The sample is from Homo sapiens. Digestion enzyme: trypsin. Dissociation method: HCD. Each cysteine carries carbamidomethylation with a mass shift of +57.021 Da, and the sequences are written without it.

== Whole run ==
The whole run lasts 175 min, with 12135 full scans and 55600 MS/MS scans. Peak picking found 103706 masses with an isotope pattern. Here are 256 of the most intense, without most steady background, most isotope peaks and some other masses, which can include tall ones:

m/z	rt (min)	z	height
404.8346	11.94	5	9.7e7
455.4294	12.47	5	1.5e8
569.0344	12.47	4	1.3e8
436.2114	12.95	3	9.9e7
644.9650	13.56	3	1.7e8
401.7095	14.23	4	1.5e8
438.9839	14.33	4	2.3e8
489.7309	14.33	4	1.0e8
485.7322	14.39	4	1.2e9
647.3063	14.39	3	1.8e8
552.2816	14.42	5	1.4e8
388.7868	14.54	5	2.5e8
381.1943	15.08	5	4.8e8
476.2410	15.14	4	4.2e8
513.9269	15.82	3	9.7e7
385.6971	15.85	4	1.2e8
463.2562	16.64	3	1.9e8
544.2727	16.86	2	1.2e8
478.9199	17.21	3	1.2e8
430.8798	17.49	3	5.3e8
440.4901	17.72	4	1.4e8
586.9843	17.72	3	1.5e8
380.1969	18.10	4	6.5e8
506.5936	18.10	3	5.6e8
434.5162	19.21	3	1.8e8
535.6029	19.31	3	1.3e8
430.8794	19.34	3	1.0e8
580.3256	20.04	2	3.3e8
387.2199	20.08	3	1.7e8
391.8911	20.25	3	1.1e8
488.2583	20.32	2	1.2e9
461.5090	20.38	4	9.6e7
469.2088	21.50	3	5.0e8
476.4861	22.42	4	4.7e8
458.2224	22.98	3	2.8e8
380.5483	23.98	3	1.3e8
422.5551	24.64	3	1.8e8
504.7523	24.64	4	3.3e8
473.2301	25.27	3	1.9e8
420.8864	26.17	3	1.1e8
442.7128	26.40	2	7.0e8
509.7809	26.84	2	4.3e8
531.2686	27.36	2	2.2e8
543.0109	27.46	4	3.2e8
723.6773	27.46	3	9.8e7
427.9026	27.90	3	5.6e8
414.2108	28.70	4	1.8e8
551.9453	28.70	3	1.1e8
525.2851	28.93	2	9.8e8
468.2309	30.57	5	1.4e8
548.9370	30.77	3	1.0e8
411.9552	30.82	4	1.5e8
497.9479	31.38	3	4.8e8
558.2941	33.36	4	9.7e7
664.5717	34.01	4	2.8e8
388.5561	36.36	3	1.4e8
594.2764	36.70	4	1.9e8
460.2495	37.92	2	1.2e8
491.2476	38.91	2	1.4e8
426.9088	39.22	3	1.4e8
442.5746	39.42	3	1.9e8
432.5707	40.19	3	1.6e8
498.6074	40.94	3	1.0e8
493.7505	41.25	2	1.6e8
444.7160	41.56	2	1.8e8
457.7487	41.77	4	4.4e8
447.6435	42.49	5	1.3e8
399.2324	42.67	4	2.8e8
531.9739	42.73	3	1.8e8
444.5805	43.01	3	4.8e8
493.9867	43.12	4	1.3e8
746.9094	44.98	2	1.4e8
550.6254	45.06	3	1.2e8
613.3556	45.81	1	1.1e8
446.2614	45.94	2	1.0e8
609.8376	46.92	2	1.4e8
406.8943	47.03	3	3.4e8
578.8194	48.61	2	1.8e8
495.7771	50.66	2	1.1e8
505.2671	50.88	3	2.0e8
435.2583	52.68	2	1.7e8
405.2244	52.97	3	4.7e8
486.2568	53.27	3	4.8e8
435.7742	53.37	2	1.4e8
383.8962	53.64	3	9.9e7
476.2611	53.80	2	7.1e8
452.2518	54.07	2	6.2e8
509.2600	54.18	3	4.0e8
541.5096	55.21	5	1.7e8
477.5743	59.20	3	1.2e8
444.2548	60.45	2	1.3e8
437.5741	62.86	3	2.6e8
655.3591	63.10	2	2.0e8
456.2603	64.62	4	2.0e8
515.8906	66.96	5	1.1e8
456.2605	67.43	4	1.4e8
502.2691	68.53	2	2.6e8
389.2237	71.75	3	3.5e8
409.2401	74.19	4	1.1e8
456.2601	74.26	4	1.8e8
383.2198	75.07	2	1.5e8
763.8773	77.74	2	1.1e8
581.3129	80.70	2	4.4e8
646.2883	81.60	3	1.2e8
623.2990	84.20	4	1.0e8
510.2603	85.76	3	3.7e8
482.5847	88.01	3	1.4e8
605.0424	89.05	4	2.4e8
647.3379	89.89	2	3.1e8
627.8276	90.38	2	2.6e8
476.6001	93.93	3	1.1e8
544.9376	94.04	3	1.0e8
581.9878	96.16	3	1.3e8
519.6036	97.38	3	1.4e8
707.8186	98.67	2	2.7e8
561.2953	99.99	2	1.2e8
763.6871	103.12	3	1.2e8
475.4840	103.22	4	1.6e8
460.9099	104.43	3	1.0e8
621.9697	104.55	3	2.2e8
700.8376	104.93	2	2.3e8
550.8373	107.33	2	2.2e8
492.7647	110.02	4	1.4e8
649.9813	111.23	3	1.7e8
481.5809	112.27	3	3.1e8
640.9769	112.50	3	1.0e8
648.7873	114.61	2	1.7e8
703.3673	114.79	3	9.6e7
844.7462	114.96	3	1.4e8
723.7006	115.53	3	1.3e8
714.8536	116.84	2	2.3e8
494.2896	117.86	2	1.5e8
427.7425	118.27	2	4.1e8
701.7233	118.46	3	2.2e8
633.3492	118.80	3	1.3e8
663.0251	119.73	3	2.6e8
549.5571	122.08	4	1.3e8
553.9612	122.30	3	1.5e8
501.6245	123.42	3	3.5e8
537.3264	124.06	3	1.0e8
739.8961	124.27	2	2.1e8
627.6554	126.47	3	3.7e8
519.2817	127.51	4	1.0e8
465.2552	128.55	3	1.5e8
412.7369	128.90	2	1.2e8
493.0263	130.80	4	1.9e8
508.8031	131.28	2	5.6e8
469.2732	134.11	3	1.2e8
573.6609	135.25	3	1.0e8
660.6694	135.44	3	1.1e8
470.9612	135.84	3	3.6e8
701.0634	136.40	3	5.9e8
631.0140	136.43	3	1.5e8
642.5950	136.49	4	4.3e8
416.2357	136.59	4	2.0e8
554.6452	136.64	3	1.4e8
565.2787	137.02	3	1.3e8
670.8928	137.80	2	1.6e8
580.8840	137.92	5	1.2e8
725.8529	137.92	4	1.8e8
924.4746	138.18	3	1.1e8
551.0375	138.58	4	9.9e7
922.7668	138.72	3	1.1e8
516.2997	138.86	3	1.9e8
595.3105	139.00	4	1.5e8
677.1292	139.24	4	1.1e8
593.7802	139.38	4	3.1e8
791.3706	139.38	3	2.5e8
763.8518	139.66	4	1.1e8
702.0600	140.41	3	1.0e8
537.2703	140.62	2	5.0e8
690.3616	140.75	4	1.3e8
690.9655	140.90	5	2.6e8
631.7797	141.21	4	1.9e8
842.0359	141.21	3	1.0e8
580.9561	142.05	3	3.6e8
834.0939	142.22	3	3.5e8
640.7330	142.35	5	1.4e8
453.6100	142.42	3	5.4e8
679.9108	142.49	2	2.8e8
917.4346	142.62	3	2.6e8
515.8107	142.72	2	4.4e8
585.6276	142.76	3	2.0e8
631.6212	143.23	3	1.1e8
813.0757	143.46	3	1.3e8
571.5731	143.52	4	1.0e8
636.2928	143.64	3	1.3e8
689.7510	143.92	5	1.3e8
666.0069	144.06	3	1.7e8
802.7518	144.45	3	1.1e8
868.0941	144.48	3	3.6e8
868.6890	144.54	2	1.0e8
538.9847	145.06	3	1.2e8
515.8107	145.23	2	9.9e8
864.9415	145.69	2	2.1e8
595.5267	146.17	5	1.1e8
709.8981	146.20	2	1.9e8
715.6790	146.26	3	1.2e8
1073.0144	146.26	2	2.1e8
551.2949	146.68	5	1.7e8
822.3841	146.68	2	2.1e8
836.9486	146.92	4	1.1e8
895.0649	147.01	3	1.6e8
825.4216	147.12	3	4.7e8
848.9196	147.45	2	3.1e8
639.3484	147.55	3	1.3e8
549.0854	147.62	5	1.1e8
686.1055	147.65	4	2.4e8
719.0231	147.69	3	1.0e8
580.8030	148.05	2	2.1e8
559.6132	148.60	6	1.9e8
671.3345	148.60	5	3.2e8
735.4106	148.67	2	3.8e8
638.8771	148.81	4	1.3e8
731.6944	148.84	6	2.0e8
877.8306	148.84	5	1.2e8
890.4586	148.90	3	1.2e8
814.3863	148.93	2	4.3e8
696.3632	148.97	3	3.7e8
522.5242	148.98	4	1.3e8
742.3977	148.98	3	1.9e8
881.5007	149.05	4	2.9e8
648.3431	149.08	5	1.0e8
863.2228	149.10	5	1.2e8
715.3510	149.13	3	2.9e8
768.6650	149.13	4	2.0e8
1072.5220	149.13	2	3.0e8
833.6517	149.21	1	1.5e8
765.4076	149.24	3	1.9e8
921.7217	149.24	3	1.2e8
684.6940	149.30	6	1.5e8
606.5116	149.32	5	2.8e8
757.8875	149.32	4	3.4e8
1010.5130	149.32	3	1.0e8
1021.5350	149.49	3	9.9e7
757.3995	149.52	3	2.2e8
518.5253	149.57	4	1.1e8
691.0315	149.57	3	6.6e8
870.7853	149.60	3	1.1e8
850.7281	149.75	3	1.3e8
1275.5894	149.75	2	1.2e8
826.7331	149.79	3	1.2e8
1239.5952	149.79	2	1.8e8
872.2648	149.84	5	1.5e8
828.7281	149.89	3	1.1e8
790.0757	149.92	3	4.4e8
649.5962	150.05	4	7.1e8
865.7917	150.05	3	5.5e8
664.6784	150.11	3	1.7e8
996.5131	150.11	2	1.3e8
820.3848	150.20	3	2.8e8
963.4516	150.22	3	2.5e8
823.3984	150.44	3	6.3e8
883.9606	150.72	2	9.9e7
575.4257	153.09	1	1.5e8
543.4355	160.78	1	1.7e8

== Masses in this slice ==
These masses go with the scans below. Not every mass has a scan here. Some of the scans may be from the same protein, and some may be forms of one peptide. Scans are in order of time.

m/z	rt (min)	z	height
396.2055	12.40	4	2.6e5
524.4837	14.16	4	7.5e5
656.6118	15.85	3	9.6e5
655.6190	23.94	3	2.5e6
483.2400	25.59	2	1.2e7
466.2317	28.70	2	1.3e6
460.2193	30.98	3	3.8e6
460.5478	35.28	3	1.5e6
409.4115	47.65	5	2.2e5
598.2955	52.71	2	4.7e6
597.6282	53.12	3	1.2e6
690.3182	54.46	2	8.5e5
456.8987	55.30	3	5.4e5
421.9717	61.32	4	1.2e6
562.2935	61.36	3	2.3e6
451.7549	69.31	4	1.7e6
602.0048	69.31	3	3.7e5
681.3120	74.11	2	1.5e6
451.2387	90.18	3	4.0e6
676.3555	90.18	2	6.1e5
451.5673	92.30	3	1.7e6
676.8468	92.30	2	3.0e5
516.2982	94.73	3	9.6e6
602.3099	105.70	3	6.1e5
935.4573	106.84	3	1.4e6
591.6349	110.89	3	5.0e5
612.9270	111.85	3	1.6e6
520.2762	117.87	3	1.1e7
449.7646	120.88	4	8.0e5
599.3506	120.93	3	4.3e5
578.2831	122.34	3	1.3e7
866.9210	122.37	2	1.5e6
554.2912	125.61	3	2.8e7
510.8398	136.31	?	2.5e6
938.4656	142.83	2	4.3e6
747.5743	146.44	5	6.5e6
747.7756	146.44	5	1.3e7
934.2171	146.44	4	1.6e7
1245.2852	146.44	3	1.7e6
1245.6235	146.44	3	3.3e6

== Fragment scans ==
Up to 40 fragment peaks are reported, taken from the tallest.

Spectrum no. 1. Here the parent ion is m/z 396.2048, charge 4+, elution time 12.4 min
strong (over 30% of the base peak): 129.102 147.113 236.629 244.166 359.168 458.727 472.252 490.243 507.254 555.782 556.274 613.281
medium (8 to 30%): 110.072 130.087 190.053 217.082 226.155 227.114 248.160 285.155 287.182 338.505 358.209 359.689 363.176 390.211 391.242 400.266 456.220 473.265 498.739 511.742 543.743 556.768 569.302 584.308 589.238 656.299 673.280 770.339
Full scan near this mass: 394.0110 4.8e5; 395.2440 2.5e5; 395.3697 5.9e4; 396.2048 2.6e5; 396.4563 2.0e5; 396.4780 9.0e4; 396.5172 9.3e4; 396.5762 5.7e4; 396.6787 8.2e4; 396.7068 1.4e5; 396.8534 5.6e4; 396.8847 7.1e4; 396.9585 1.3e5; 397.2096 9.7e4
Sequences that fit:
#1 LSRDPPASREDNPK (99%)
Source protein: Junctional cadherin 5-associated protein (JCAD, Q9P266)
Fragment annotation:
129.102  y1-H2O
130.087  y1-NH3
147.113  y1
226.155  y2-H2O
236.629  b4 2+
244.166  y2
285.155  b5 2+
338.505  y9 3+
358.209  y3
359.168  SRD internal
456.220  SRDP internal
458.727  y8 2+
472.252  b4
490.243  y13 3+
498.739  y9-NH3 2+
507.254  y9 2+
555.782  y10 2+
569.302  b5
656.299  PASRED internal

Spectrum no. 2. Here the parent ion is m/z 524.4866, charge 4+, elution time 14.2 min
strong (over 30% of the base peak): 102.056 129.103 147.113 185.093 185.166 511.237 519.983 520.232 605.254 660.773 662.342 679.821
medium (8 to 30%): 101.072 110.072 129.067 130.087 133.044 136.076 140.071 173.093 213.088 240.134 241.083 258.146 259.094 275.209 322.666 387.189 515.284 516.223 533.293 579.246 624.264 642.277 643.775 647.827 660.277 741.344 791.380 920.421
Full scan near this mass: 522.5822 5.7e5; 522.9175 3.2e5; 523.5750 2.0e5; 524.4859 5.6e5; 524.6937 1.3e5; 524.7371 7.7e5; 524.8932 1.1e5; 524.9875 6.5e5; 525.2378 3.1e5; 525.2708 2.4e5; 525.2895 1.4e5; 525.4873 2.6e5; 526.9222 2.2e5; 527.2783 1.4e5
Sequences that fit:
#1 QTEDKGVQCEEEEEEKK (90%)
Source protein: Gephyrin (GPHN, Q9NQX3)
Fragment annotation:
101.072  a1
102.056  imm. E
129.103  y1-H2O
130.087  y1-NH3
133.044  imm. C(cam)
147.113  y1
213.088  b2-NH3
241.083  EE-H2O internal
258.146  y4-H2O 2+
259.094  EE internal
275.209  y2
322.666  y5-H2O 2+
387.189  y6-H2O 2+
515.284  y4-H2O
519.983  precursor-H2O 4+
520.232  precursor-NH3 4+
533.293  y4
579.246  b10-H2O 2+
605.254  y9 2+
642.277  b6-NH3
643.775  b11-H2O 2+
660.277  y10-H2O 2+
660.773  y10-NH3 2+
662.342  y5
741.344  b7-NH3
791.380  y6
920.421  y7

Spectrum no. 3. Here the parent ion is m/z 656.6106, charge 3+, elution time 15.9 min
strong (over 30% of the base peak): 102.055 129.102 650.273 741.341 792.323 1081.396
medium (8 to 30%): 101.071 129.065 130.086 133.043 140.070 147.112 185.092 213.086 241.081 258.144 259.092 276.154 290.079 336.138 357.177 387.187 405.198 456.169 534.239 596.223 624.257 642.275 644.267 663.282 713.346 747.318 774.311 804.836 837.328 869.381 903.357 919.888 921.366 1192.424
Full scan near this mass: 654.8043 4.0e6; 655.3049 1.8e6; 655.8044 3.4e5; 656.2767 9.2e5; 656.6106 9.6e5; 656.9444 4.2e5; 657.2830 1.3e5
Sequences that fit:
#1 QTEDKGVQCEEEEEEK with an M+1 precursor (99%)
Source protein: Gephyrin (GPHN, Q9NQX3)
Fragment annotation:
101.071  a1
102.055  imm. E
129.102  y1-H2O
130.086  y1-NH3
133.043  imm. C(cam)
147.112  y1
213.086  b2-NH3
241.081  EE-H2O internal
258.144  y2-H2O
259.092  EE internal
276.154  y2
290.079  CE internal
387.187  y3-H2O
405.198  y3
456.169  b4-H2O
534.239  y4
596.223  y9-H2O 2+
642.275  b6-NH3
650.273  precursor-H2O 3+
663.282  y5
741.341  b7-NH3
747.318  y12 2+
774.311  y6-H2O
792.323  y6
804.836  y13 2+
837.328  b14-H2O 2+
903.357  y7-H2O
919.888  y15 2+
921.366  y7
1081.396  y8
1192.424  y9-NH3

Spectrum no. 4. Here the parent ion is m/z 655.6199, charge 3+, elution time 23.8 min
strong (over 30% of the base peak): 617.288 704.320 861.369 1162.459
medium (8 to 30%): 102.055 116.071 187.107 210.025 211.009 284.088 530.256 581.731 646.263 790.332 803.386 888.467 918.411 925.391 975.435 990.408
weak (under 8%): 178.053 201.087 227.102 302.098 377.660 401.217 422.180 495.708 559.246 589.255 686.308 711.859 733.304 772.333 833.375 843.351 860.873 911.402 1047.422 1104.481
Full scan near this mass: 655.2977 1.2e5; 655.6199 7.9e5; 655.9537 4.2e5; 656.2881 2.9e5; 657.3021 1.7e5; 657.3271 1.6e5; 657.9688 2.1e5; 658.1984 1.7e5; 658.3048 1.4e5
Sequences that fit:
#1 EDRSASSGAEGDVSSEREP (99%)
Source protein: D-aminoacyl-tRNA deacylase 1 (DTD1, Q8TEA8)
Fragment annotation:
102.055  a1
116.071  y1
187.107  VS internal
201.087  AE internal
227.102  y2-H2O
284.088  EGD-H2O internal
302.098  EGD internal
401.217  y3
422.180  b9-H2O 2+
495.708  b10 2+
530.256  y4
559.246  b5
581.731  b12 2+
617.288  y5
686.308  y6-H2O
704.320  y6
733.304  b7
790.332  b8
803.386  y7
833.375  a9
843.351  b9-H2O
860.873  b17 2+
861.369  b9
918.411  y8
925.391  b18 2+
975.435  y9
990.408  b10
1047.422  b11
1104.481  y10
1162.459  b12

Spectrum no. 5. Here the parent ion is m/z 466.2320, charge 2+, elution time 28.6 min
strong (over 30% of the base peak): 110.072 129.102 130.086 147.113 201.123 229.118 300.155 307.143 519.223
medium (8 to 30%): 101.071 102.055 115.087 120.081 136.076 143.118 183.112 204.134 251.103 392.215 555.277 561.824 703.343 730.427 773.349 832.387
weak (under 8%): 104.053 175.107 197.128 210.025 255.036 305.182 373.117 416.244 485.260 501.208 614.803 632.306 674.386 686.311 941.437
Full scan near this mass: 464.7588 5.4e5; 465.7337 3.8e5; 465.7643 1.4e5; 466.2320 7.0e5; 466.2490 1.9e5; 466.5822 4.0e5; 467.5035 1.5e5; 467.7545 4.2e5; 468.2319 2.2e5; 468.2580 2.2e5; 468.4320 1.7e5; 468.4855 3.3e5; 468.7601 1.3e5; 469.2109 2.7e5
Sequences that fit:
#1 VEAIPN(+0.98)CK (99%)
Source protein: Neutral amino acid transporter A (SLC1A4, P43007)
Fragment annotation:
102.055  imm. E
129.102  y1-H2O
130.086  y1-NH3
147.113  y1
201.123  a2
229.118  b2
300.155  b3
307.143  y2
373.117  PN(+0.98)C internal
519.223  y4
632.306  y5
686.311  y6-NH3
703.343  y6
832.387  y7

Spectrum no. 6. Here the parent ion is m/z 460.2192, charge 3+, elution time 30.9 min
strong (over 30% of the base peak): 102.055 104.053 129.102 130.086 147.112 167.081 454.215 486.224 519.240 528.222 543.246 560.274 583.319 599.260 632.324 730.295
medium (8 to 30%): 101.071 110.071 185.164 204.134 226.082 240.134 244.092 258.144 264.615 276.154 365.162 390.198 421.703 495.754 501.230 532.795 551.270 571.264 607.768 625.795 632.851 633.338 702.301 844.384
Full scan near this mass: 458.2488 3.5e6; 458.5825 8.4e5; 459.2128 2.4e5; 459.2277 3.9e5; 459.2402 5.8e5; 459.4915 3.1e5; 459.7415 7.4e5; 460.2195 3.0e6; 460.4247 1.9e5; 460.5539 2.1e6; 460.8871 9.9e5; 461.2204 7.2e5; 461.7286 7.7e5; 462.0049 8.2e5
Sequences that fit:
#1 QMERAMLENEK (99%)
Source protein: Moesin (MSN, P26038)
Fragment annotation:
101.071  a1
102.055  imm. E
104.053  imm. M
129.102  y1-H2O
130.086  y1-NH3
147.112  y1
226.082  EN-H2O internal
244.092  EN internal
258.144  y2-H2O
264.615  b4-NH3 2+
276.154  y2
365.162  b6-H2O 2+
390.198  y3
421.703  b7-H2O 2+
454.215  precursor-H2O 3+
486.224  b8-H2O 2+
495.754  y8 2+
501.230  y4-H2O
519.240  y4
528.222  b4-NH3
543.246  b9-H2O 2+
551.270  y9-H2O 2+
560.274  y9 2+
599.260  b5-NH3
607.768  b10-H2O 2+
625.795  y10 2+
632.324  y5
730.295  b6-NH3

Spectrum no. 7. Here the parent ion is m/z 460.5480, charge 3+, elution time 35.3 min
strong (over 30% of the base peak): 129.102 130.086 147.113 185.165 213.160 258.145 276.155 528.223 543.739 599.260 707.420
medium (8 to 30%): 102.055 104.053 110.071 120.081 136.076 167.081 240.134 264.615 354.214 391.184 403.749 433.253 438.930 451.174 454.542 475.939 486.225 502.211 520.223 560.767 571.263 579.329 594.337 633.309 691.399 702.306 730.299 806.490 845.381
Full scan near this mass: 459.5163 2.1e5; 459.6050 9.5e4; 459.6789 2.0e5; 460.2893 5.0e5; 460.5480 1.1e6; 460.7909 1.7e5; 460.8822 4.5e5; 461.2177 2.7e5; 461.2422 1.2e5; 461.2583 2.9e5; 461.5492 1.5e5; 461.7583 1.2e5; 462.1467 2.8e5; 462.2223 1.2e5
Against scan 6, the neutral mass is about 0.99 Da heavier. The peaks in common include that scan's y1 and y2. Shifted by that mass, divided by the ion's charge: scan 6's y3 to 391.184, y4 to 520.223, y5 to 633.309, y9 2+ to 560.767.
Sequences that fit:
#1 QMERAMLEN(+0.98)EK (99%)
Source protein: Moesin (MSN, P26038)
Fragment annotation:
102.055  imm. E
104.053  imm. M
129.102  y1-H2O
130.086  y1-NH3
147.113  y1
258.145  y2-H2O
264.615  b4-NH3 2+
276.155  y2
391.184  y3
454.542  precursor-H2O 3+
486.225  b8-H2O 2+
502.211  y4-H2O
520.223  y4
528.223  b4-NH3
543.739  b9-H2O 2+
560.767  y9 2+
599.260  b5-NH3
633.309  y5
730.299  b6-NH3

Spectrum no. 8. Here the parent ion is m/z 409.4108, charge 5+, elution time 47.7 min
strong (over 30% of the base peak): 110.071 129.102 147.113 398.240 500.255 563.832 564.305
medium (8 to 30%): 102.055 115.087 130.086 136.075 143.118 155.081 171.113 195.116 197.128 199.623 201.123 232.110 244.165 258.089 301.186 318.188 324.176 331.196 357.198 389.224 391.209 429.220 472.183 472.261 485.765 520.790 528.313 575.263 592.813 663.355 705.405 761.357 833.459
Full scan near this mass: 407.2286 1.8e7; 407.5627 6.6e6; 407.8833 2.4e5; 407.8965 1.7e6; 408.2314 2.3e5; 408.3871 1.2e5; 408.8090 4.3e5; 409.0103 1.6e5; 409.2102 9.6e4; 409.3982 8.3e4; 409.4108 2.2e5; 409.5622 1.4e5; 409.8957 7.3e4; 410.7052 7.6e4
Sequences that fit:
#1 AGRSQPCVDVHGLGAHPGPK with an M+3 precursor (99%)
Source protein: Junctional cadherin 5-associated protein (JCAD, Q9P266)
Fragment annotation:
110.071  imm. H
129.102  y1-H2O
130.086  y1-NH3
143.118  GL-CO internal
147.113  y1
155.081  PG internal
171.113  GL internal
199.623  y4 2+
244.165  y2
258.089  PC internal
301.186  y3
324.176  y10 3+
357.198  y11 3+
398.240  y4
429.220  GRSQ internal
472.183  PCVD internal
472.261  a5
485.765  y10 2+
500.255  b5
592.813  y12 2+
663.355  y7
833.459  y9

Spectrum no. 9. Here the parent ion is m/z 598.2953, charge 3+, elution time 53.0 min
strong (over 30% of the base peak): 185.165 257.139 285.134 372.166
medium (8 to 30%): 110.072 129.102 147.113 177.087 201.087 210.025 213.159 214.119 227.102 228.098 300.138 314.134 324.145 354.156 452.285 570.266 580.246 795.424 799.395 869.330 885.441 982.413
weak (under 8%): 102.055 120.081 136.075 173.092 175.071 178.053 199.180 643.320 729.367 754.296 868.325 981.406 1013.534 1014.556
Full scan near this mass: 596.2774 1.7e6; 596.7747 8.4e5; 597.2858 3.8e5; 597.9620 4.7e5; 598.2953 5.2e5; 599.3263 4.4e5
Sequences that fit:
#1 GGVADSRELKPMASGASSA with an M+2 precursor (85%)
Source protein: Choline transporter-like protein 1 (SLC44A1, Q8WWI5)
Fragment annotation:
102.055  imm. E
177.087  y2
214.119  b3
643.320  b7
885.441  b9
1013.534  b10

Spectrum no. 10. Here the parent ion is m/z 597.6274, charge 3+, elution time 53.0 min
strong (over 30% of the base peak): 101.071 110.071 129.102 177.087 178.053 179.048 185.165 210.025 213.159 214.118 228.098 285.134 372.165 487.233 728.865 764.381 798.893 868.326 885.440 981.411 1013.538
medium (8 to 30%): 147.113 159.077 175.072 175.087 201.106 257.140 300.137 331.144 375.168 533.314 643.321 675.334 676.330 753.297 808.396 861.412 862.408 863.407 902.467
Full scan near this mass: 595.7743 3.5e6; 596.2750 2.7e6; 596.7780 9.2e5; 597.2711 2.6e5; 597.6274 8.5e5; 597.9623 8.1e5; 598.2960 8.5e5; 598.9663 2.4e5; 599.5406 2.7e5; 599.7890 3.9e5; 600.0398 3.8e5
Sequences that fit:
#1 GGVADSRELKPMASGASSA (90%)
Source protein: Choline transporter-like protein 1 (SLC44A1, Q8WWI5)
Fragment annotation:
159.077  y2-H2O
177.087  y2
214.118  b3
300.137  PMA internal
643.321  b7
728.865  b15 2+
764.381  b16 2+
798.893  b17-H2O 2+
885.440  b9
1013.538  b10

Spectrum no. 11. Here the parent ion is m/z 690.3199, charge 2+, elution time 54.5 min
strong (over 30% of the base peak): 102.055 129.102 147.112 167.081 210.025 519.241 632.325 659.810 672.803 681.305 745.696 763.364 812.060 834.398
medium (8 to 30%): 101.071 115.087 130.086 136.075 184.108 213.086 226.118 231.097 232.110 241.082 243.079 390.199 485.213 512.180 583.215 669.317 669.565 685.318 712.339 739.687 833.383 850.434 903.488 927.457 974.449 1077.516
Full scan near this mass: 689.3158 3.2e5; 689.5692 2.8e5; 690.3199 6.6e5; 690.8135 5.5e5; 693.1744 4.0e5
Compared with scan 6, the neutral mass is about 0.99 Da heavier. Recurring here: scan 6's y1, y3, y4 and y5.
Sequences that fit:
#1 Q(+0.98)MERAMLENEK (65%)
#2 QMERAMLENEK with an M+1 precursor (25%)
Source protein: Moesin (MSN, P26038)
Fragment annotation for the leading candidate:
102.055  a1
129.102  y1-H2O
130.086  y1-NH3
147.112  y1
243.079  b2-H2O
390.199  y3
519.241  y4
632.325  y5
763.364  y6
834.398  y7

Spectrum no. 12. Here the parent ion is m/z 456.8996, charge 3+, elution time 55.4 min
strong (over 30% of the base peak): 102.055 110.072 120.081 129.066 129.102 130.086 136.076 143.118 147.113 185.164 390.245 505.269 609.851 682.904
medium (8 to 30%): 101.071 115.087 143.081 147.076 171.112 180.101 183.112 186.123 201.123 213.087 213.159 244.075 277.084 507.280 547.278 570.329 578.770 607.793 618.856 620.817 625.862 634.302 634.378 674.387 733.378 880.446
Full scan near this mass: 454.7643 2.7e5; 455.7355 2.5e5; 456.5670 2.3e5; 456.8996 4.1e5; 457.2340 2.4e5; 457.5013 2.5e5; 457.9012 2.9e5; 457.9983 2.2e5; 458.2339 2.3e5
Sequences that fit:
#1 VLM(+15.99)EFVEN(+0.98)SRK (98%)
Source protein: Choline transporter-like protein 1 (SLC44A1, Q8WWI5)
Fragment annotation:
102.055  imm. E
120.081  imm. F
129.102  y1-H2O
130.086  y1-NH3
147.113  y1
185.164  a2
213.159  b2
390.245  y3
505.269  y4
578.770  y9 2+
733.378  y6
880.446  y7

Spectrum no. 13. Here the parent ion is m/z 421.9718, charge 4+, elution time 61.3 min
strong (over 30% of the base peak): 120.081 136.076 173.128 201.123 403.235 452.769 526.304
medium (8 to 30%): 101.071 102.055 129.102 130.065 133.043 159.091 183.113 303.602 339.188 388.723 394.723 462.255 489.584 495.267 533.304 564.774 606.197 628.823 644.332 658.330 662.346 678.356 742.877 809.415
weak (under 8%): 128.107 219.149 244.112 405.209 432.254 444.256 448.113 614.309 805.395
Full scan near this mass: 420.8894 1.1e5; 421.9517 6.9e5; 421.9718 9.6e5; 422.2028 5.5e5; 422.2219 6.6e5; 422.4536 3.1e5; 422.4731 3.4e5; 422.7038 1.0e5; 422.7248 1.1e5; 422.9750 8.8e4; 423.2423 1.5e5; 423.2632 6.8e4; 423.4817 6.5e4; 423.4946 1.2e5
Sequences that fit:
#1 TVEVGRAYFETERK (99%)
Source protein: Eukaryotic peptide chain release factor GTP-binding subunit ERF3B (GSPT2, Q8IYD1)
Fragment annotation:
102.055  imm. E
120.081  imm. F
129.102  y1-H2O
136.076  imm. Y
173.128  a2
183.113  b2-H2O
201.123  b2
405.209  y6 2+
432.254  y3
533.304  y4
628.823  y10 2+
644.332  y5-H2O
662.346  y5
678.356  y11 2+
742.877  y12 2+
809.415  y6

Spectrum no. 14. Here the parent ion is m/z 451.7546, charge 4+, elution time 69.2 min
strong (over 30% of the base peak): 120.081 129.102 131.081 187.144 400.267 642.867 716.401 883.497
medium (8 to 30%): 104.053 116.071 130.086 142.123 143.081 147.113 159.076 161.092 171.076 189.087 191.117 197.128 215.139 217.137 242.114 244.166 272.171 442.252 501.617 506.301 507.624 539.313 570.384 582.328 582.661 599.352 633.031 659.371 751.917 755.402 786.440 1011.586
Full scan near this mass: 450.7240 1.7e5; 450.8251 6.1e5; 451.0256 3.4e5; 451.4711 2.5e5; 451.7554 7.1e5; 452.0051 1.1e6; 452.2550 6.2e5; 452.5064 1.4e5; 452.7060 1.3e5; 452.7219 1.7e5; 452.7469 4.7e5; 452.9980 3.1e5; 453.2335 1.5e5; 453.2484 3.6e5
Sequences that fit:
#1 ITSAFSSVKPSEAVPRK (99%)
Source protein: Junctional cadherin 5-associated protein (JCAD, Q9P266)
Fragment annotation:
120.081  imm. F
129.102  y1-H2O
130.086  y1-NH3
131.081  SA-CO internal
147.113  y1
159.076  SA internal
161.092  TS-CO internal
171.076  TS-H2O internal
187.144  a2
189.087  TS internal
197.128  b2-H2O
215.139  b2
400.267  y3
442.252  y8 2+
501.617  y14 3+
506.301  y9 2+
599.352  y11 2+
642.867  y12 2+
716.401  y13 2+
751.917  y14 2+
786.440  y7
883.497  y8
1011.586  y9

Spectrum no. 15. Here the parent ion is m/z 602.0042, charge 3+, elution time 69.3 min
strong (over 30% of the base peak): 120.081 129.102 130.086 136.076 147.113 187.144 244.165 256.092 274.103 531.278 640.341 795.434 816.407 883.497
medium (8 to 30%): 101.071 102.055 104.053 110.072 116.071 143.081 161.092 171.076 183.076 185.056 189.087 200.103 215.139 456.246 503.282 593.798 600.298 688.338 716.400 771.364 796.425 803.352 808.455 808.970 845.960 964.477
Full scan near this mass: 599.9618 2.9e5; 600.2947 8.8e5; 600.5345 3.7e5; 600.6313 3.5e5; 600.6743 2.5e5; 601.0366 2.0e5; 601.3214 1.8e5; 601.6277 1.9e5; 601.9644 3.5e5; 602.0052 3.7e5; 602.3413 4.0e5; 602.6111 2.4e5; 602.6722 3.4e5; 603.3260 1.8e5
The same neutral mass as scan 14, at another charge and at about the same time. Recurring here: that scan's b2, y1, y8 and y13 2+.
Sequences that fit:
#1 ITSAFSSVKPSEAVPRK (90%)
Source protein: Junctional cadherin 5-associated protein (JCAD, Q9P266)
Fragment annotation:
102.055  imm. E
120.081  imm. F
129.102  y1-H2O
130.086  y1-NH3
147.113  y1
187.144  a2
215.139  b2
716.400  y13 2+
795.434  y15 2+
845.960  y16 2+
883.497  y8

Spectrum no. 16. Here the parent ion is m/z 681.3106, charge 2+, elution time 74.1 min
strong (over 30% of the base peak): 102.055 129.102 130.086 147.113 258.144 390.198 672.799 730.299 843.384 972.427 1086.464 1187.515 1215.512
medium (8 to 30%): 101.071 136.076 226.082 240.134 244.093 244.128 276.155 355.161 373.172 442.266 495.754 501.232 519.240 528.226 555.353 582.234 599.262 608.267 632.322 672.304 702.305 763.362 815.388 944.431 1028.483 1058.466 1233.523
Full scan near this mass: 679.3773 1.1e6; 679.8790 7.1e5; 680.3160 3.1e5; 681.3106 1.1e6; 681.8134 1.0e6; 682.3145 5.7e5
Relative to scan 6, this peptide measures about 17.03 Da lighter. Recurring here: scan 6's y1, y2, y3, y4, y5 and y8 2+.
Sequences that fit:
#1 (-17.03)-QMERAMLENEK (99%)
Source protein: Moesin (MSN, P26038)
Fragment annotation:
101.071  imm. Q
102.055  imm. E
129.102  y1-H2O
130.086  y1-NH3
147.113  y1
226.082  EN-H2O internal
244.093  EN internal
258.144  y2-H2O
276.155  y2
373.172  y3-NH3
390.198  y3
495.754  y8 2+
501.232  y4-H2O
519.240  y4
528.226  b4
582.234  b5-NH3
599.262  b5
632.322  y5
672.304  precursor-H2O 2+
672.799  precursor-NH3 2+
702.305  a6
730.299  b6
763.362  y6
815.388  a7
843.384  b7
944.431  a8
972.427  b8
1086.464  b9
1187.515  a10
1215.512  b10

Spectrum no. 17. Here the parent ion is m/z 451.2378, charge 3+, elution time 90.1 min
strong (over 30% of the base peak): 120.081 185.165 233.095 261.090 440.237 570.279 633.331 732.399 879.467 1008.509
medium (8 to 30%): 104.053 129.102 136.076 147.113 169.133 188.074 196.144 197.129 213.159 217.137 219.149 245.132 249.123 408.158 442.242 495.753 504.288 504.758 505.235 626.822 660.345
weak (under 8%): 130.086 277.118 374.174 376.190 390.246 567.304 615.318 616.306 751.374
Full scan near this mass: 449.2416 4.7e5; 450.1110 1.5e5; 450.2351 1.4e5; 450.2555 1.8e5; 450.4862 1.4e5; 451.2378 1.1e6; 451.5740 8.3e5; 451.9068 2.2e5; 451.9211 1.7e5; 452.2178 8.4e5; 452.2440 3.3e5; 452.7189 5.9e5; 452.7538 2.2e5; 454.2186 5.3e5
Relative to scan 12, this peptide measures about 16.99 Da lighter. The peaks in common include that scan's b2, y1 and y3. Shifted by that mass, divided by the ion's charge: scan 12's y9 2+ to 570.279.
Sequences that fit:
#1 VLMEFVENSRK (99%)
Source protein: Choline transporter-like protein 1 (SLC44A1, Q8WWI5)
Fragment annotation:
104.053  imm. M
120.081  imm. F
129.102  y1-H2O
130.086  y1-NH3
147.113  y1
185.165  a2
213.159  b2
217.137  LM-CO internal
233.095  ME-CO internal
245.132  LM internal
249.123  EF-CO internal
261.090  ME internal
277.118  EF internal
374.174  LME internal
390.246  y3
408.158  MEF internal
440.237  y7 2+
495.753  y8-H2O 2+
504.288  y4
504.758  y8 2+
570.279  y9 2+
615.318  y5-H2O
616.306  y5-NH3
626.822  y10 2+
633.331  y5
732.399  y6
879.467  y7
1008.509  y8

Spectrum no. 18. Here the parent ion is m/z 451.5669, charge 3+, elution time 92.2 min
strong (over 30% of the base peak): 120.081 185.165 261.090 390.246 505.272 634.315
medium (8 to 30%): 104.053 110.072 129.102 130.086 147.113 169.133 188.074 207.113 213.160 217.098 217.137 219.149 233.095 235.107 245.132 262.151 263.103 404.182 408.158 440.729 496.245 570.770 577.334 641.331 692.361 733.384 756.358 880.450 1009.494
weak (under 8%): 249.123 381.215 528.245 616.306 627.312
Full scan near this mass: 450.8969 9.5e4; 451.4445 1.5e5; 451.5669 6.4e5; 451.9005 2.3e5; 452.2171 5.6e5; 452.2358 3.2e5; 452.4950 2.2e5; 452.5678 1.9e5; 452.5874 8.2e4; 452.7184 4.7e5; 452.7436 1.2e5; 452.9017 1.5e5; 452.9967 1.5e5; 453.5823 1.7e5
Relative to scan 17, this peptide measures about 0.99 Da heavier. The peaks in common include that scan's b2, y1 and y3. Shifted by that mass, divided by the ion's charge: scan 17's y4 to 505.272, y5 to 634.315, y6 to 733.384, y7 to 880.450, y7 2+ to 440.729.
Sequences that fit:
#1 VLMEFVEN(+0.98)SRK (99%)
Source protein: Choline transporter-like protein 1 (SLC44A1, Q8WWI5)
Fragment annotation:
104.053  imm. M
120.081  imm. F
129.102  y1-H2O
130.086  y1-NH3
147.113  y1
185.165  a2
213.160  b2
217.137  LM-CO internal
233.095  ME-CO internal
245.132  LM internal
261.090  ME internal
390.246  y3
408.158  MEF internal
440.729  y7 2+
496.245  y8-H2O 2+
505.272  y4
570.770  y9 2+
616.306  y5-H2O
627.312  y10 2+
634.315  y5
733.384  y6
880.450  y7
1009.494  y8

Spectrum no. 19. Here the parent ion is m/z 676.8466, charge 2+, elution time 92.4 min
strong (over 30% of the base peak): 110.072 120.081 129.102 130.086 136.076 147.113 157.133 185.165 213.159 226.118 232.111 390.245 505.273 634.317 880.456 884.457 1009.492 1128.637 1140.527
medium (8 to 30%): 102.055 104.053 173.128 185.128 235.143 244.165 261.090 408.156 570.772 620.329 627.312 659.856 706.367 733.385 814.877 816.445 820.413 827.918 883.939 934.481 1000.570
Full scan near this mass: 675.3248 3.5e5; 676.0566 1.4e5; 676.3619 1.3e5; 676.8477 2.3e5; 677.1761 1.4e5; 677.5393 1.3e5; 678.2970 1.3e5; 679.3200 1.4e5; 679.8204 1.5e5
Same neutral mass as scan 18, in a different charge state and at about the same time. Recurring here: that scan's y3, y4, y5, y6, y7, y8, y9 2+ and y10 2+.
Sequences that fit:
#1 VLMEFVEN(+0.98)SRK (99%)
Source protein: Choline transporter-like protein 1 (SLC44A1, Q8WWI5)
Fragment annotation:
102.055  imm. E
104.053  imm. M
120.081  imm. F
129.102  y1-H2O
130.086  y1-NH3
147.113  y1
185.165  a2
213.159  b2
261.090  ME internal
390.245  y3
408.156  MEF internal
505.273  y4
570.772  y9 2+
627.312  y10 2+
634.317  y5
733.385  y6
880.456  y7
1009.492  y8
1140.527  y9

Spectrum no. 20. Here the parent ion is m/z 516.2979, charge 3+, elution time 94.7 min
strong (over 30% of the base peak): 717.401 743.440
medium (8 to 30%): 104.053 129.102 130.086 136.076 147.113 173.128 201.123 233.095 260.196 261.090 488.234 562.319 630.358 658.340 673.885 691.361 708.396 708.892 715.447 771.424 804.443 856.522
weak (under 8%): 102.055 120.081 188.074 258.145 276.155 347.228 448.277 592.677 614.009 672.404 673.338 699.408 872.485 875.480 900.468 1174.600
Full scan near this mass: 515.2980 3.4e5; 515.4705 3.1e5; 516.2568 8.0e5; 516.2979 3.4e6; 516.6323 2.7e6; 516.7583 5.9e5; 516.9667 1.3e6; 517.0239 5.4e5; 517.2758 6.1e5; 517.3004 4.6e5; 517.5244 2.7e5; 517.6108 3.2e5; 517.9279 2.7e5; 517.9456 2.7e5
Sequences that fit:
#1 ISLRTTALENTSIK (99%)
Source protein: Microtubule-associated serine/threonine-protein kinase 3 (MAST3, O60307)
Fragment annotation:
102.055  imm. E
129.102  y1-H2O
130.086  y1-NH3
147.113  y1
173.128  a2
201.123  b2
260.196  y2
347.228  y3
448.277  y4
562.319  y5
672.404  b6
673.885  y12 2+
691.361  y6
708.396  y13-H2O 2+
708.892  y13-NH3 2+
715.447  a7
717.401  y13 2+
743.440  b7
804.443  y7
856.522  b8
875.480  y8

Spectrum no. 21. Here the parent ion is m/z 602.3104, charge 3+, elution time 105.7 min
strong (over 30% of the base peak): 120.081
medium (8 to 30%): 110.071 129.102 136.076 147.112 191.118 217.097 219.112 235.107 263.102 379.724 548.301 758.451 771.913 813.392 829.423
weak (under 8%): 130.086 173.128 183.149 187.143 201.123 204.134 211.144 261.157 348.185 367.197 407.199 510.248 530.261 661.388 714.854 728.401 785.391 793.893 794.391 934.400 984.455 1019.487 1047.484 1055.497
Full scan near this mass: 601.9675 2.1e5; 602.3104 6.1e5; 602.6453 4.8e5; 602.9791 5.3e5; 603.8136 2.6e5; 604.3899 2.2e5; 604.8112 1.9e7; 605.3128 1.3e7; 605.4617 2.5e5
Sequences that fit:
#1 FDSGGERGAGLPLSLSNK (99%)
Source protein: Junctional cadherin 5-associated protein (JCAD, Q9P266)
Fragment annotation:
120.081  imm. F
129.102  y1-H2O
130.086  y1-NH3
147.112  y1
173.128  LS-CO internal
183.149  LP-CO internal
201.123  LS internal
211.144  LP internal
235.107  a2
261.157  y2
263.102  b2
348.185  y3
379.724  y7 2+
548.301  y5
661.388  y6
728.401  y15 2+
758.451  y7
771.913  y16 2+
829.423  y17 2+
934.400  b10
1019.487  a11
1047.484  b11
Probably co-isolated: FAGNPWYYGK (2+), giving y2 204.134, b2 219.112, y3 367.197, y4 530.261, y6 813.392, y8 984.455, y9 1055.497

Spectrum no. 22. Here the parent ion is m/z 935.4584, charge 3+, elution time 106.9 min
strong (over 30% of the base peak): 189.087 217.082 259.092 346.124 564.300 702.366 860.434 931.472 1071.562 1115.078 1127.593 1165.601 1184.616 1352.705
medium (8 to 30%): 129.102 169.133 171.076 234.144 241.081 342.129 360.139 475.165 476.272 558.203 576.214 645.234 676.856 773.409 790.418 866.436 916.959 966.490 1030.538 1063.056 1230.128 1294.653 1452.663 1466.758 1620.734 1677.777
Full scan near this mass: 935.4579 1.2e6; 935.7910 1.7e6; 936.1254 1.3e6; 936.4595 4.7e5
Sequences that fit:
#1 SEEETSPLVTHQNPAGPVASAPELESK (99%)
Source protein: Neutral amino acid transporter A (SLC1A4, P43007)
Fragment annotation:
129.102  y1-H2O
189.087  a2
217.082  b2
234.144  y2
241.081  EE-H2O internal
259.092  EE internal
342.129  EET-H2O internal
346.124  b3
360.139  EET internal
475.165  b4
476.272  y4
558.203  b5-H2O
564.300  y11 2+
576.214  b5
645.234  b6-H2O
676.856  y14 2+
702.366  y6
773.409  y7
860.434  y8
866.436  y17 2+
916.959  y18 2+
931.472  y9
966.490  y19 2+
1030.538  y10
1063.056  y21-NH3 2+
1071.562  y21 2+
1115.078  y22 2+
1127.593  y11
1165.601  y23 2+
1184.616  y12
1230.128  y24 2+
1294.653  y25 2+
1352.705  y14
1452.663  b13
1466.758  y15
1620.734  b15
1677.777  b16

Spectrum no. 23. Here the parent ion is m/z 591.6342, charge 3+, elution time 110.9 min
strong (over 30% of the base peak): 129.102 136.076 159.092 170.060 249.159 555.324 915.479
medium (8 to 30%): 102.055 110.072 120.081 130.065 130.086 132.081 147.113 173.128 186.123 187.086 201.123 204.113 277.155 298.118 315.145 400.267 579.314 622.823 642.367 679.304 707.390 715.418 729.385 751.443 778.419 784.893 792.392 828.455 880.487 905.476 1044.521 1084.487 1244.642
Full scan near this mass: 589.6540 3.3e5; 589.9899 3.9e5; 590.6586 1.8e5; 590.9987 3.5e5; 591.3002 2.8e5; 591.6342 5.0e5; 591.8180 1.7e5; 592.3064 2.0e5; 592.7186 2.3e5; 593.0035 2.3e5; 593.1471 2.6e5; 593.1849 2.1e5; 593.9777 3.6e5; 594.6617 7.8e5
Sequences that fit:
#1 WQNVSLESWNQPRK with an M+1 precursor (99%)
Source protein: Junctional cadherin 5-associated protein (JCAD, Q9P266)
Fragment annotation:
102.055  imm. E
129.102  y1-H2O
130.086  y1-NH3
147.113  y1
159.092  imm. W
173.128  SL-CO internal
201.123  SL internal
298.118  b2-NH3
315.145  b2
400.267  y3
622.823  y10 2+
642.367  y5
784.893  y13-NH3 2+
828.455  y6
915.479  y7
1044.521  y8
1244.642  y10

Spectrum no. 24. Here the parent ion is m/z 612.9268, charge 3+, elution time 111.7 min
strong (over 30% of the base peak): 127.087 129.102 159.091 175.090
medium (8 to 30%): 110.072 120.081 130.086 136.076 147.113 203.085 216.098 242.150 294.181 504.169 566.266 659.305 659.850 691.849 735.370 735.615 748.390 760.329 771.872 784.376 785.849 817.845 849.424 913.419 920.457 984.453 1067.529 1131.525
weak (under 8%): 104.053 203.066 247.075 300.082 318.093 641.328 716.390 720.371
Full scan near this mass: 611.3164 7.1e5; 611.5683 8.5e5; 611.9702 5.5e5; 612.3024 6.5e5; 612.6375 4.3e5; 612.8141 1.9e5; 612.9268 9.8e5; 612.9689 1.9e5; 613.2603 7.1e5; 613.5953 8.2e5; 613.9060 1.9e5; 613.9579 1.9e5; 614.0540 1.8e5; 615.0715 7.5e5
Sequences that fit:
#1 AMDSDWFAENYM(+15.99)GRK (99%)
Source protein: Trifunctional enzyme subunit beta, mitochondrial (HADHB, P55084)
Fragment annotation:
104.053  imm. M
120.081  imm. F
129.102  y1-H2O
130.086  y1-NH3
136.076  imm. Y
147.113  y1
159.091  imm. W
175.090  a2
203.066  DS internal
203.085  b2
247.075  MD internal
300.082  DSD-H2O internal
318.093  DSD internal
504.169  DSDW internal
566.266  y9 2+
659.305  y10 2+
760.329  y12 2+
784.376  y6
785.849  y13-CH4SO 2+
817.845  y13 2+
849.424  y7-CH4SO
913.419  y7
920.457  y8-CH4SO
984.453  y8
1067.529  y9-CH4SO
1131.525  y9

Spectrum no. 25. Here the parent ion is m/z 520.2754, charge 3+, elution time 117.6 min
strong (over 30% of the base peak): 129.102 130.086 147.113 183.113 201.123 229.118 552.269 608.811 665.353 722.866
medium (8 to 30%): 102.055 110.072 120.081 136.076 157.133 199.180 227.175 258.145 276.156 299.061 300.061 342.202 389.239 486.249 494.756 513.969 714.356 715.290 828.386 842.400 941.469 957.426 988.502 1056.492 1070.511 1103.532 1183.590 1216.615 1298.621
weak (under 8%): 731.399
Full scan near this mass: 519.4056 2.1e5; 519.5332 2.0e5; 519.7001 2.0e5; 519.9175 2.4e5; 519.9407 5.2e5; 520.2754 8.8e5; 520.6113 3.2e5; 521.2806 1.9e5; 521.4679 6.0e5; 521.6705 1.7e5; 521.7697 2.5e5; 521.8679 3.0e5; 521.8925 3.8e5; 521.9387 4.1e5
Sequences that fit:
#1 RLWDQEERLWK (90%)
Source protein: Golgin subfamily A member 6A (GOLGA6A, Q9NYA3) (or a close relative)
Fragment annotation:
130.086  y1-NH3
147.113  y1
494.756  y7 2+
552.269  y8 2+
828.386  b6
957.426  b7
988.502  y7
1103.532  y8

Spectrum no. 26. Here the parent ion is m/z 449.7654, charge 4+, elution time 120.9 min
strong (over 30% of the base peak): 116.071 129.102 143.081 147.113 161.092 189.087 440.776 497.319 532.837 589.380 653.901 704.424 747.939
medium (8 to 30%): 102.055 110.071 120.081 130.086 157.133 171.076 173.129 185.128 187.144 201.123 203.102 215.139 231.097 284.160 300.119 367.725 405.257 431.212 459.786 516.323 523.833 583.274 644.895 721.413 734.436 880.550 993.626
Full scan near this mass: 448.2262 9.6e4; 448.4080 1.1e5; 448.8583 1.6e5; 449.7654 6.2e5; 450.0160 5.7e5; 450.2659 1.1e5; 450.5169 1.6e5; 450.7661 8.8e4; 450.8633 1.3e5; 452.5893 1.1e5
Sequences that fit:
#1 STISTELALALRHAGKK (99%)
Source protein: Cytosolic Fe-S cluster assembly factor NUBP2 (NUBP2, Q9Y5Y2)
Fragment annotation:
102.055  imm. E
110.071  imm. H
129.102  y1-H2O
130.086  y1-NH3
147.113  y1
157.133  LA-CO internal
161.092  a2
171.076  b2-H2O
173.129  IS-CO internal
185.128  LA internal
187.144  TI-CO internal
189.087  b2
201.123  IS internal
203.102  TE-CO internal
215.139  TI internal
231.097  TE internal
284.160  b3-H2O
405.257  y7 2+
431.212  ISTE internal
440.776  y8 2+
497.319  y9 2+
532.837  y10 2+
589.380  y11 2+
644.895  y12-H2O 2+
653.901  y12 2+
704.424  y13 2+
747.939  y14 2+
880.550  y8
993.626  y9

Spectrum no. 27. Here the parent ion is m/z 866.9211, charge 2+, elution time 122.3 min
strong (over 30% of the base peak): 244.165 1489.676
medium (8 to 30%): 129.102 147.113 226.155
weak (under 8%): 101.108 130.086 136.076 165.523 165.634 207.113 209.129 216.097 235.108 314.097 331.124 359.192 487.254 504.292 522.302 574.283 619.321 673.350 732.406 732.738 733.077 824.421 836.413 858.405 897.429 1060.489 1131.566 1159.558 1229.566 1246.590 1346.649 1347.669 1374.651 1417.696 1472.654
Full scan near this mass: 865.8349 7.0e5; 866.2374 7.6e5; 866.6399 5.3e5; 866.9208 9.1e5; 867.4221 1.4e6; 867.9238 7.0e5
Sequences that fit:
#1 AYLRDFMYVSQDPK (99%)
Source protein: Trifunctional enzyme subunit beta, mitochondrial (HADHB, P55084)
Fragment annotation:
101.108  imm. K
129.102  y1-H2O
130.086  y1-NH3
136.076  imm. Y
147.113  y1
207.113  a2
216.097  SQ internal
226.155  y2-H2O
235.108  b2
244.165  y2
331.124  SQD internal
359.192  y3
487.254  y4
504.292  b4
574.283  y5
619.321  b5
673.350  y6
836.413  y7
858.405  precursor-NH3 2+
897.429  b7
1060.489  b8
1131.566  a9
1159.558  b9
1246.590  b10
1346.649  a11
1374.651  b11
1472.654  b12-NH3
1489.676  b12

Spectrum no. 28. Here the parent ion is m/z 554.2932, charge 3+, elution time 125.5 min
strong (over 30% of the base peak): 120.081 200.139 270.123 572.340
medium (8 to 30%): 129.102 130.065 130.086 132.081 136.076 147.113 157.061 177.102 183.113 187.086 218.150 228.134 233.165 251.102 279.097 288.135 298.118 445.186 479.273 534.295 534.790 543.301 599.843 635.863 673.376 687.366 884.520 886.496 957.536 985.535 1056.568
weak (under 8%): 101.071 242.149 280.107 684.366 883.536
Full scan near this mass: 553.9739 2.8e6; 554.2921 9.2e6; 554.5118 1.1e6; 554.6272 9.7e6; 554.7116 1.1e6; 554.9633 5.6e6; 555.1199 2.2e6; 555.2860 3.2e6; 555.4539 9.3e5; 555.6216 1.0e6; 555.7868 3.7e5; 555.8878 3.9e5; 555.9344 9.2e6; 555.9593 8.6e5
Sequences that fit:
#1 EWFLQAAKDPSAVAK (99%)
Source protein: Glucose-6-phosphate isomerase (GPI, P06744)
Fragment annotation:
101.071  imm. Q
120.081  imm. F
129.102  y1-H2O
130.086  y1-NH3
147.113  y1
200.139  y2-H2O
218.150  y2
242.149  LQ internal
288.135  a2
298.118  b2-H2O
445.186  b3-H2O
479.273  y10 2+
534.295  y11-H2O 2+
534.790  y11-NH3 2+
543.301  y11 2+
572.340  y6
599.843  y12 2+
673.376  y13 2+
687.366  y7
886.496  y9
957.536  y10

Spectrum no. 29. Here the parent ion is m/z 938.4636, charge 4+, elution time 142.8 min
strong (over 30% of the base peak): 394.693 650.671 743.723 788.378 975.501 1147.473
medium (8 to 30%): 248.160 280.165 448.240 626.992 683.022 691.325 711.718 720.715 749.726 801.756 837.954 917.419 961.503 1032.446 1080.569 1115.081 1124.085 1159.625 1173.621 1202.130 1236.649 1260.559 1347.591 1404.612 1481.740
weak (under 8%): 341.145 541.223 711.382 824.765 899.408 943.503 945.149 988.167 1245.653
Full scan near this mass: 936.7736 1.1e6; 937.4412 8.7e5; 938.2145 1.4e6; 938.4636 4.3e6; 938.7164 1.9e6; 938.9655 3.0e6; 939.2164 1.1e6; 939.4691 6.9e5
Sequences that fit:
#1 TNLEDVGRRLGQHVVGM(+15.99)APLSVGSLDDEPGGEAETK with an M+1 precursor (90%)
Source protein: Elongation factor Ts, mitochondrial (TSFM, P43897)
Fragment annotation:
248.160  y2
341.145  EPGG internal
394.693  y8 2+
448.240  y4
541.223  PGGEAE internal
626.992  b17 3+
650.671  b18 3+
683.022  b19 3+
691.325  y7
720.715  b20 3+
749.726  b21 3+
788.378  y8
801.756  b23 3+
837.954  b15 2+
899.408  y9-H2O
917.419  y9
945.149  b27 3+
975.501  b18 2+
988.167  b28 3+
1032.446  y10
1080.569  b20 2+
1115.081  b21-H2O 2+
1124.085  b21 2+
1147.473  y11
1173.621  b22 2+
1202.130  b23 2+
1236.649  b24-H2O 2+
1245.653  b24 2+
1260.559  y12
1347.591  y13
1404.612  y14
1481.740  b28 2+

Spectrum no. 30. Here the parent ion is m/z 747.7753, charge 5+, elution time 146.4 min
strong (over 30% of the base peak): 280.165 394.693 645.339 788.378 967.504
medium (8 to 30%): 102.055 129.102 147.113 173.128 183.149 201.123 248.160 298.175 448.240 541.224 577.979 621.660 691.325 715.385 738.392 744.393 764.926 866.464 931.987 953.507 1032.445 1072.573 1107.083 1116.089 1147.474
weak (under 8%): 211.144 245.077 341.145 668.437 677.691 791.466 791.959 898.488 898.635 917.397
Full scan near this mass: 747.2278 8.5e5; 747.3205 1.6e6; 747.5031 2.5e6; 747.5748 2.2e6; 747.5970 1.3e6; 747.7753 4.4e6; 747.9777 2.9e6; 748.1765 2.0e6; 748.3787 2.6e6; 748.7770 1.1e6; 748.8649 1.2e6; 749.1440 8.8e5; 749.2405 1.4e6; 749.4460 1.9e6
Sequences that fit:
#1 TNLEDVGRRLGQHVVGMAPLSVGSLDDEPGGEAETK with an M+1 precursor (90%)
Source protein: Elongation factor Ts, mitochondrial (TSFM, P43897)
Fragment annotation:
102.055  imm. E
129.102  y1-H2O
147.113  y1
173.128  LS-CO internal
183.149  PL-CO internal
201.123  LS internal
211.144  PL internal
245.077  ED internal
248.160  y2
280.165  PLS-H2O internal
298.175  PLS internal
341.145  EPGG internal
394.693  y8 2+
448.240  y4
541.224  PGGEAE internal
577.979  b16 3+
621.660  b17 3+
645.339  b18 3+
677.691  b19 3+
691.325  y7
715.385  b20 3+
744.393  b21 3+
788.378  y8
866.464  b16 2+
931.987  b17 2+
967.504  b18 2+
1032.445  y10
1072.573  b20 2+
1107.083  b21-H2O 2+
1116.089  b21 2+
1147.474  y11

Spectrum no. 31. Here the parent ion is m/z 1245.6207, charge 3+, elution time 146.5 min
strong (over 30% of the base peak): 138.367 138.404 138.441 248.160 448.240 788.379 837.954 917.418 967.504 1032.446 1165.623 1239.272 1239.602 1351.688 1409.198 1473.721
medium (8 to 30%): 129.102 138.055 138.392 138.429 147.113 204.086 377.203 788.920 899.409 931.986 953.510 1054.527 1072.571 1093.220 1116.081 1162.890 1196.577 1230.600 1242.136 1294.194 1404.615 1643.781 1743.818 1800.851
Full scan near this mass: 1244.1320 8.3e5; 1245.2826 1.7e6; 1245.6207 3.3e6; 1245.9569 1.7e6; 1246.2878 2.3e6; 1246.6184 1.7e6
Sequences that fit:
#1 TNLEDVGRRLGQHVVGMAPLSVGSLDDEPGGEAETK with an M+1 precursor (90%)
Source protein: Elongation factor Ts, mitochondrial (TSFM, P43897)
Fragment annotation:
129.102  y1-H2O
147.113  y1
248.160  y2
377.203  y3
448.240  y4
788.379  y8
837.954  b15 2+
899.409  y9-H2O
917.418  y9
931.986  b17 2+
967.504  b18 2+
1032.446  y10
1072.571  b20 2+
1116.081  b21 2+
1165.623  b22 2+
1239.272  precursor-H2O 3+
1239.602  precursor-NH3 3+
1294.194  b25 2+
1404.615  y14
1800.851  y18

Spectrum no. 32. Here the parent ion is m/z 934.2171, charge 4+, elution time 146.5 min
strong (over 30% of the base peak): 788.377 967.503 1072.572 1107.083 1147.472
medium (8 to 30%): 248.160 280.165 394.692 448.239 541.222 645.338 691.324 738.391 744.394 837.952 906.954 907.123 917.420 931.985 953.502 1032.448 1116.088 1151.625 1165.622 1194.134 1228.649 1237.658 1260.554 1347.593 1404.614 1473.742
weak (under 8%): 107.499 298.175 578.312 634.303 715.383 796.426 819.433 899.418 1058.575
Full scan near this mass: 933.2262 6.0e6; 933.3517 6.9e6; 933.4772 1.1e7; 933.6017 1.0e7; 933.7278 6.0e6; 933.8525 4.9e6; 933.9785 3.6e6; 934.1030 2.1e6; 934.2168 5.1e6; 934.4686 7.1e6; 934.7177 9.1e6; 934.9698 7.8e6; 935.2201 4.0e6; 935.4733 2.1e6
Sequences that fit:
#1 TNLEDVGRRLGQHVVGMAPLSVGSLDDEPGGEAETK (90%)
Source protein: Elongation factor Ts, mitochondrial (TSFM, P43897)
Fragment annotation:
248.160  y2
280.165  PLS-H2O internal
298.175  PLS internal
394.692  y8 2+
448.239  y4
541.222  PGGEAE internal
634.303  y6
645.338  b18 3+
691.324  y7
715.383  b20 3+
744.394  b21 3+
788.377  y8
796.426  b23 3+
837.952  b15 2+
917.420  y9
931.985  b17 2+
967.503  b18 2+
1032.448  y10
1072.572  b20 2+
1107.083  b21-H2O 2+
1116.088  b21 2+
1147.472  y11
1165.622  b22 2+
1194.134  b23 2+
1228.649  b24-H2O 2+
1237.658  b24 2+
1260.554  y12
1347.593  y13
1404.614  y14
1473.742  b28 2+

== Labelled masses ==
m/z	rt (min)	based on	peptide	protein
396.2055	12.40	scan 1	LSRDPPASREDNPK	JCAD
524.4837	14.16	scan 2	QTEDKGVQCEEEEEEKK	GPHN
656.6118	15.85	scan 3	QTEDKGVQCEEEEEEK with an M+1 precursor	GPHN
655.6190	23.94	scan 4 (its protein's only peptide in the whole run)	EDRSASSGAEGDVSSEREP	DTD1 (rests on one peptide)
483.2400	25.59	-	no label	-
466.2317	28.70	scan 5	VEAIPN(+0.98)CK	SLC1A4
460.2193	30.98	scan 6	QMERAMLENEK	MSN
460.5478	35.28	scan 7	QMERAMLEN(+0.98)EK	MSN
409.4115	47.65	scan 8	AGRSQPCVDVHGLGAHPGPK with an M+3 precursor	JCAD
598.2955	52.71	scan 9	GGVADSRELKPMASGASSA with an M+2 precursor	SLC44A1
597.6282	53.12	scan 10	GGVADSRELKPMASGASSA	SLC44A1
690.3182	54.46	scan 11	Q(+0.98)MERAMLENEK (uncertain)	MSN
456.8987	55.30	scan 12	VLM(+15.99)EFVEN(+0.98)SRK	SLC44A1
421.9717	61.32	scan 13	TVEVGRAYFETERK	GSPT2
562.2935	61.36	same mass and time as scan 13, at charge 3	TVEVGRAYFETERK	GSPT2
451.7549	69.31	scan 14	ITSAFSSVKPSEAVPRK	JCAD
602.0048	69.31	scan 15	ITSAFSSVKPSEAVPRK	JCAD
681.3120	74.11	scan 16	(-17.03)-QMERAMLENEK	MSN
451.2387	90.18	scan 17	VLMEFVENSRK	SLC44A1
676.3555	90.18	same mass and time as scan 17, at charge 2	VLMEFVENSRK	SLC44A1
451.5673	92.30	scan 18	VLMEFVEN(+0.98)SRK	SLC44A1
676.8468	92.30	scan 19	VLMEFVEN(+0.98)SRK	SLC44A1
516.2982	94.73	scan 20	ISLRTTALENTSIK	MAST3
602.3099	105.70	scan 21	FDSGGERGAGLPLSLSNK	JCAD
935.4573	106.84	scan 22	SEEETSPLVTHQNPAGPVASAPELESK	SLC1A4
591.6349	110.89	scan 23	WQNVSLESWNQPRK with an M+1 precursor	JCAD
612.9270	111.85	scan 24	AMDSDWFAENYM(+15.99)GRK	HADHB
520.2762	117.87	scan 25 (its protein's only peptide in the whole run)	RLWDQEERLWK	GOLGA6A (or a close relative) (rests on one peptide)
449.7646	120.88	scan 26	STISTELALALRHAGKK	NUBP2
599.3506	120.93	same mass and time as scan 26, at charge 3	STISTELALALRHAGKK	NUBP2
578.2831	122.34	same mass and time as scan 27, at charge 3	AYLRDFMYVSQDPK	HADHB
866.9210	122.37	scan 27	AYLRDFMYVSQDPK	HADHB
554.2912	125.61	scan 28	EWFLQAAKDPSAVAK	GPI
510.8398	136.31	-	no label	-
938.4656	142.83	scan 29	TNLEDVGRRLGQHVVGM(+15.99)APLSVGSLDDEPGGEAETK with an M+1 precursor	TSFM
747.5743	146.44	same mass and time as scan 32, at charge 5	TNLEDVGRRLGQHVVGMAPLSVGSLDDEPGGEAETK	TSFM
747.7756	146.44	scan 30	TNLEDVGRRLGQHVVGMAPLSVGSLDDEPGGEAETK with an M+1 precursor	TSFM
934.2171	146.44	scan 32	TNLEDVGRRLGQHVVGMAPLSVGSLDDEPGGEAETK	TSFM
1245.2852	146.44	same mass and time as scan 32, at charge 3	TNLEDVGRRLGQHVVGMAPLSVGSLDDEPGGEAETK	TSFM
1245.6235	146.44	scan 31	TNLEDVGRRLGQHVVGMAPLSVGSLDDEPGGEAETK with an M+1 precursor	TSFM

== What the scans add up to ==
- Scans 1, 8, 14, 15, 21 and 23: 5 peptides of Junctional cadherin 5-associated protein (JCAD, Q9P266). These scans cover residues 15-28, 181-194, 779-798 and 1005-1039 of its 1359 residues.
- Scans 2 and 3: 2 peptides of Gephyrin (GPHN, Q9NQX3). These scans cover residues 204-220 of its 736 residues.
- Scans 5 and 22: 2 peptides of Neutral amino acid transporter A (SLC1A4, P43007). These scans cover residues 494-528 of its 532 residues.
- Scans 9, 10, 12, 17, 18 and 19: 2 peptides of Choline transporter-like protein 1 (SLC44A1, Q8WWI5). These scans cover residues 621-631 and 639-657 of its 657 residues.
- Scans 24 and 27: 2 peptides of Trifunctional enzyme subunit beta, mitochondrial (HADHB, P55084). These scans cover residues 335-348 and 392-406 of its 474 residues.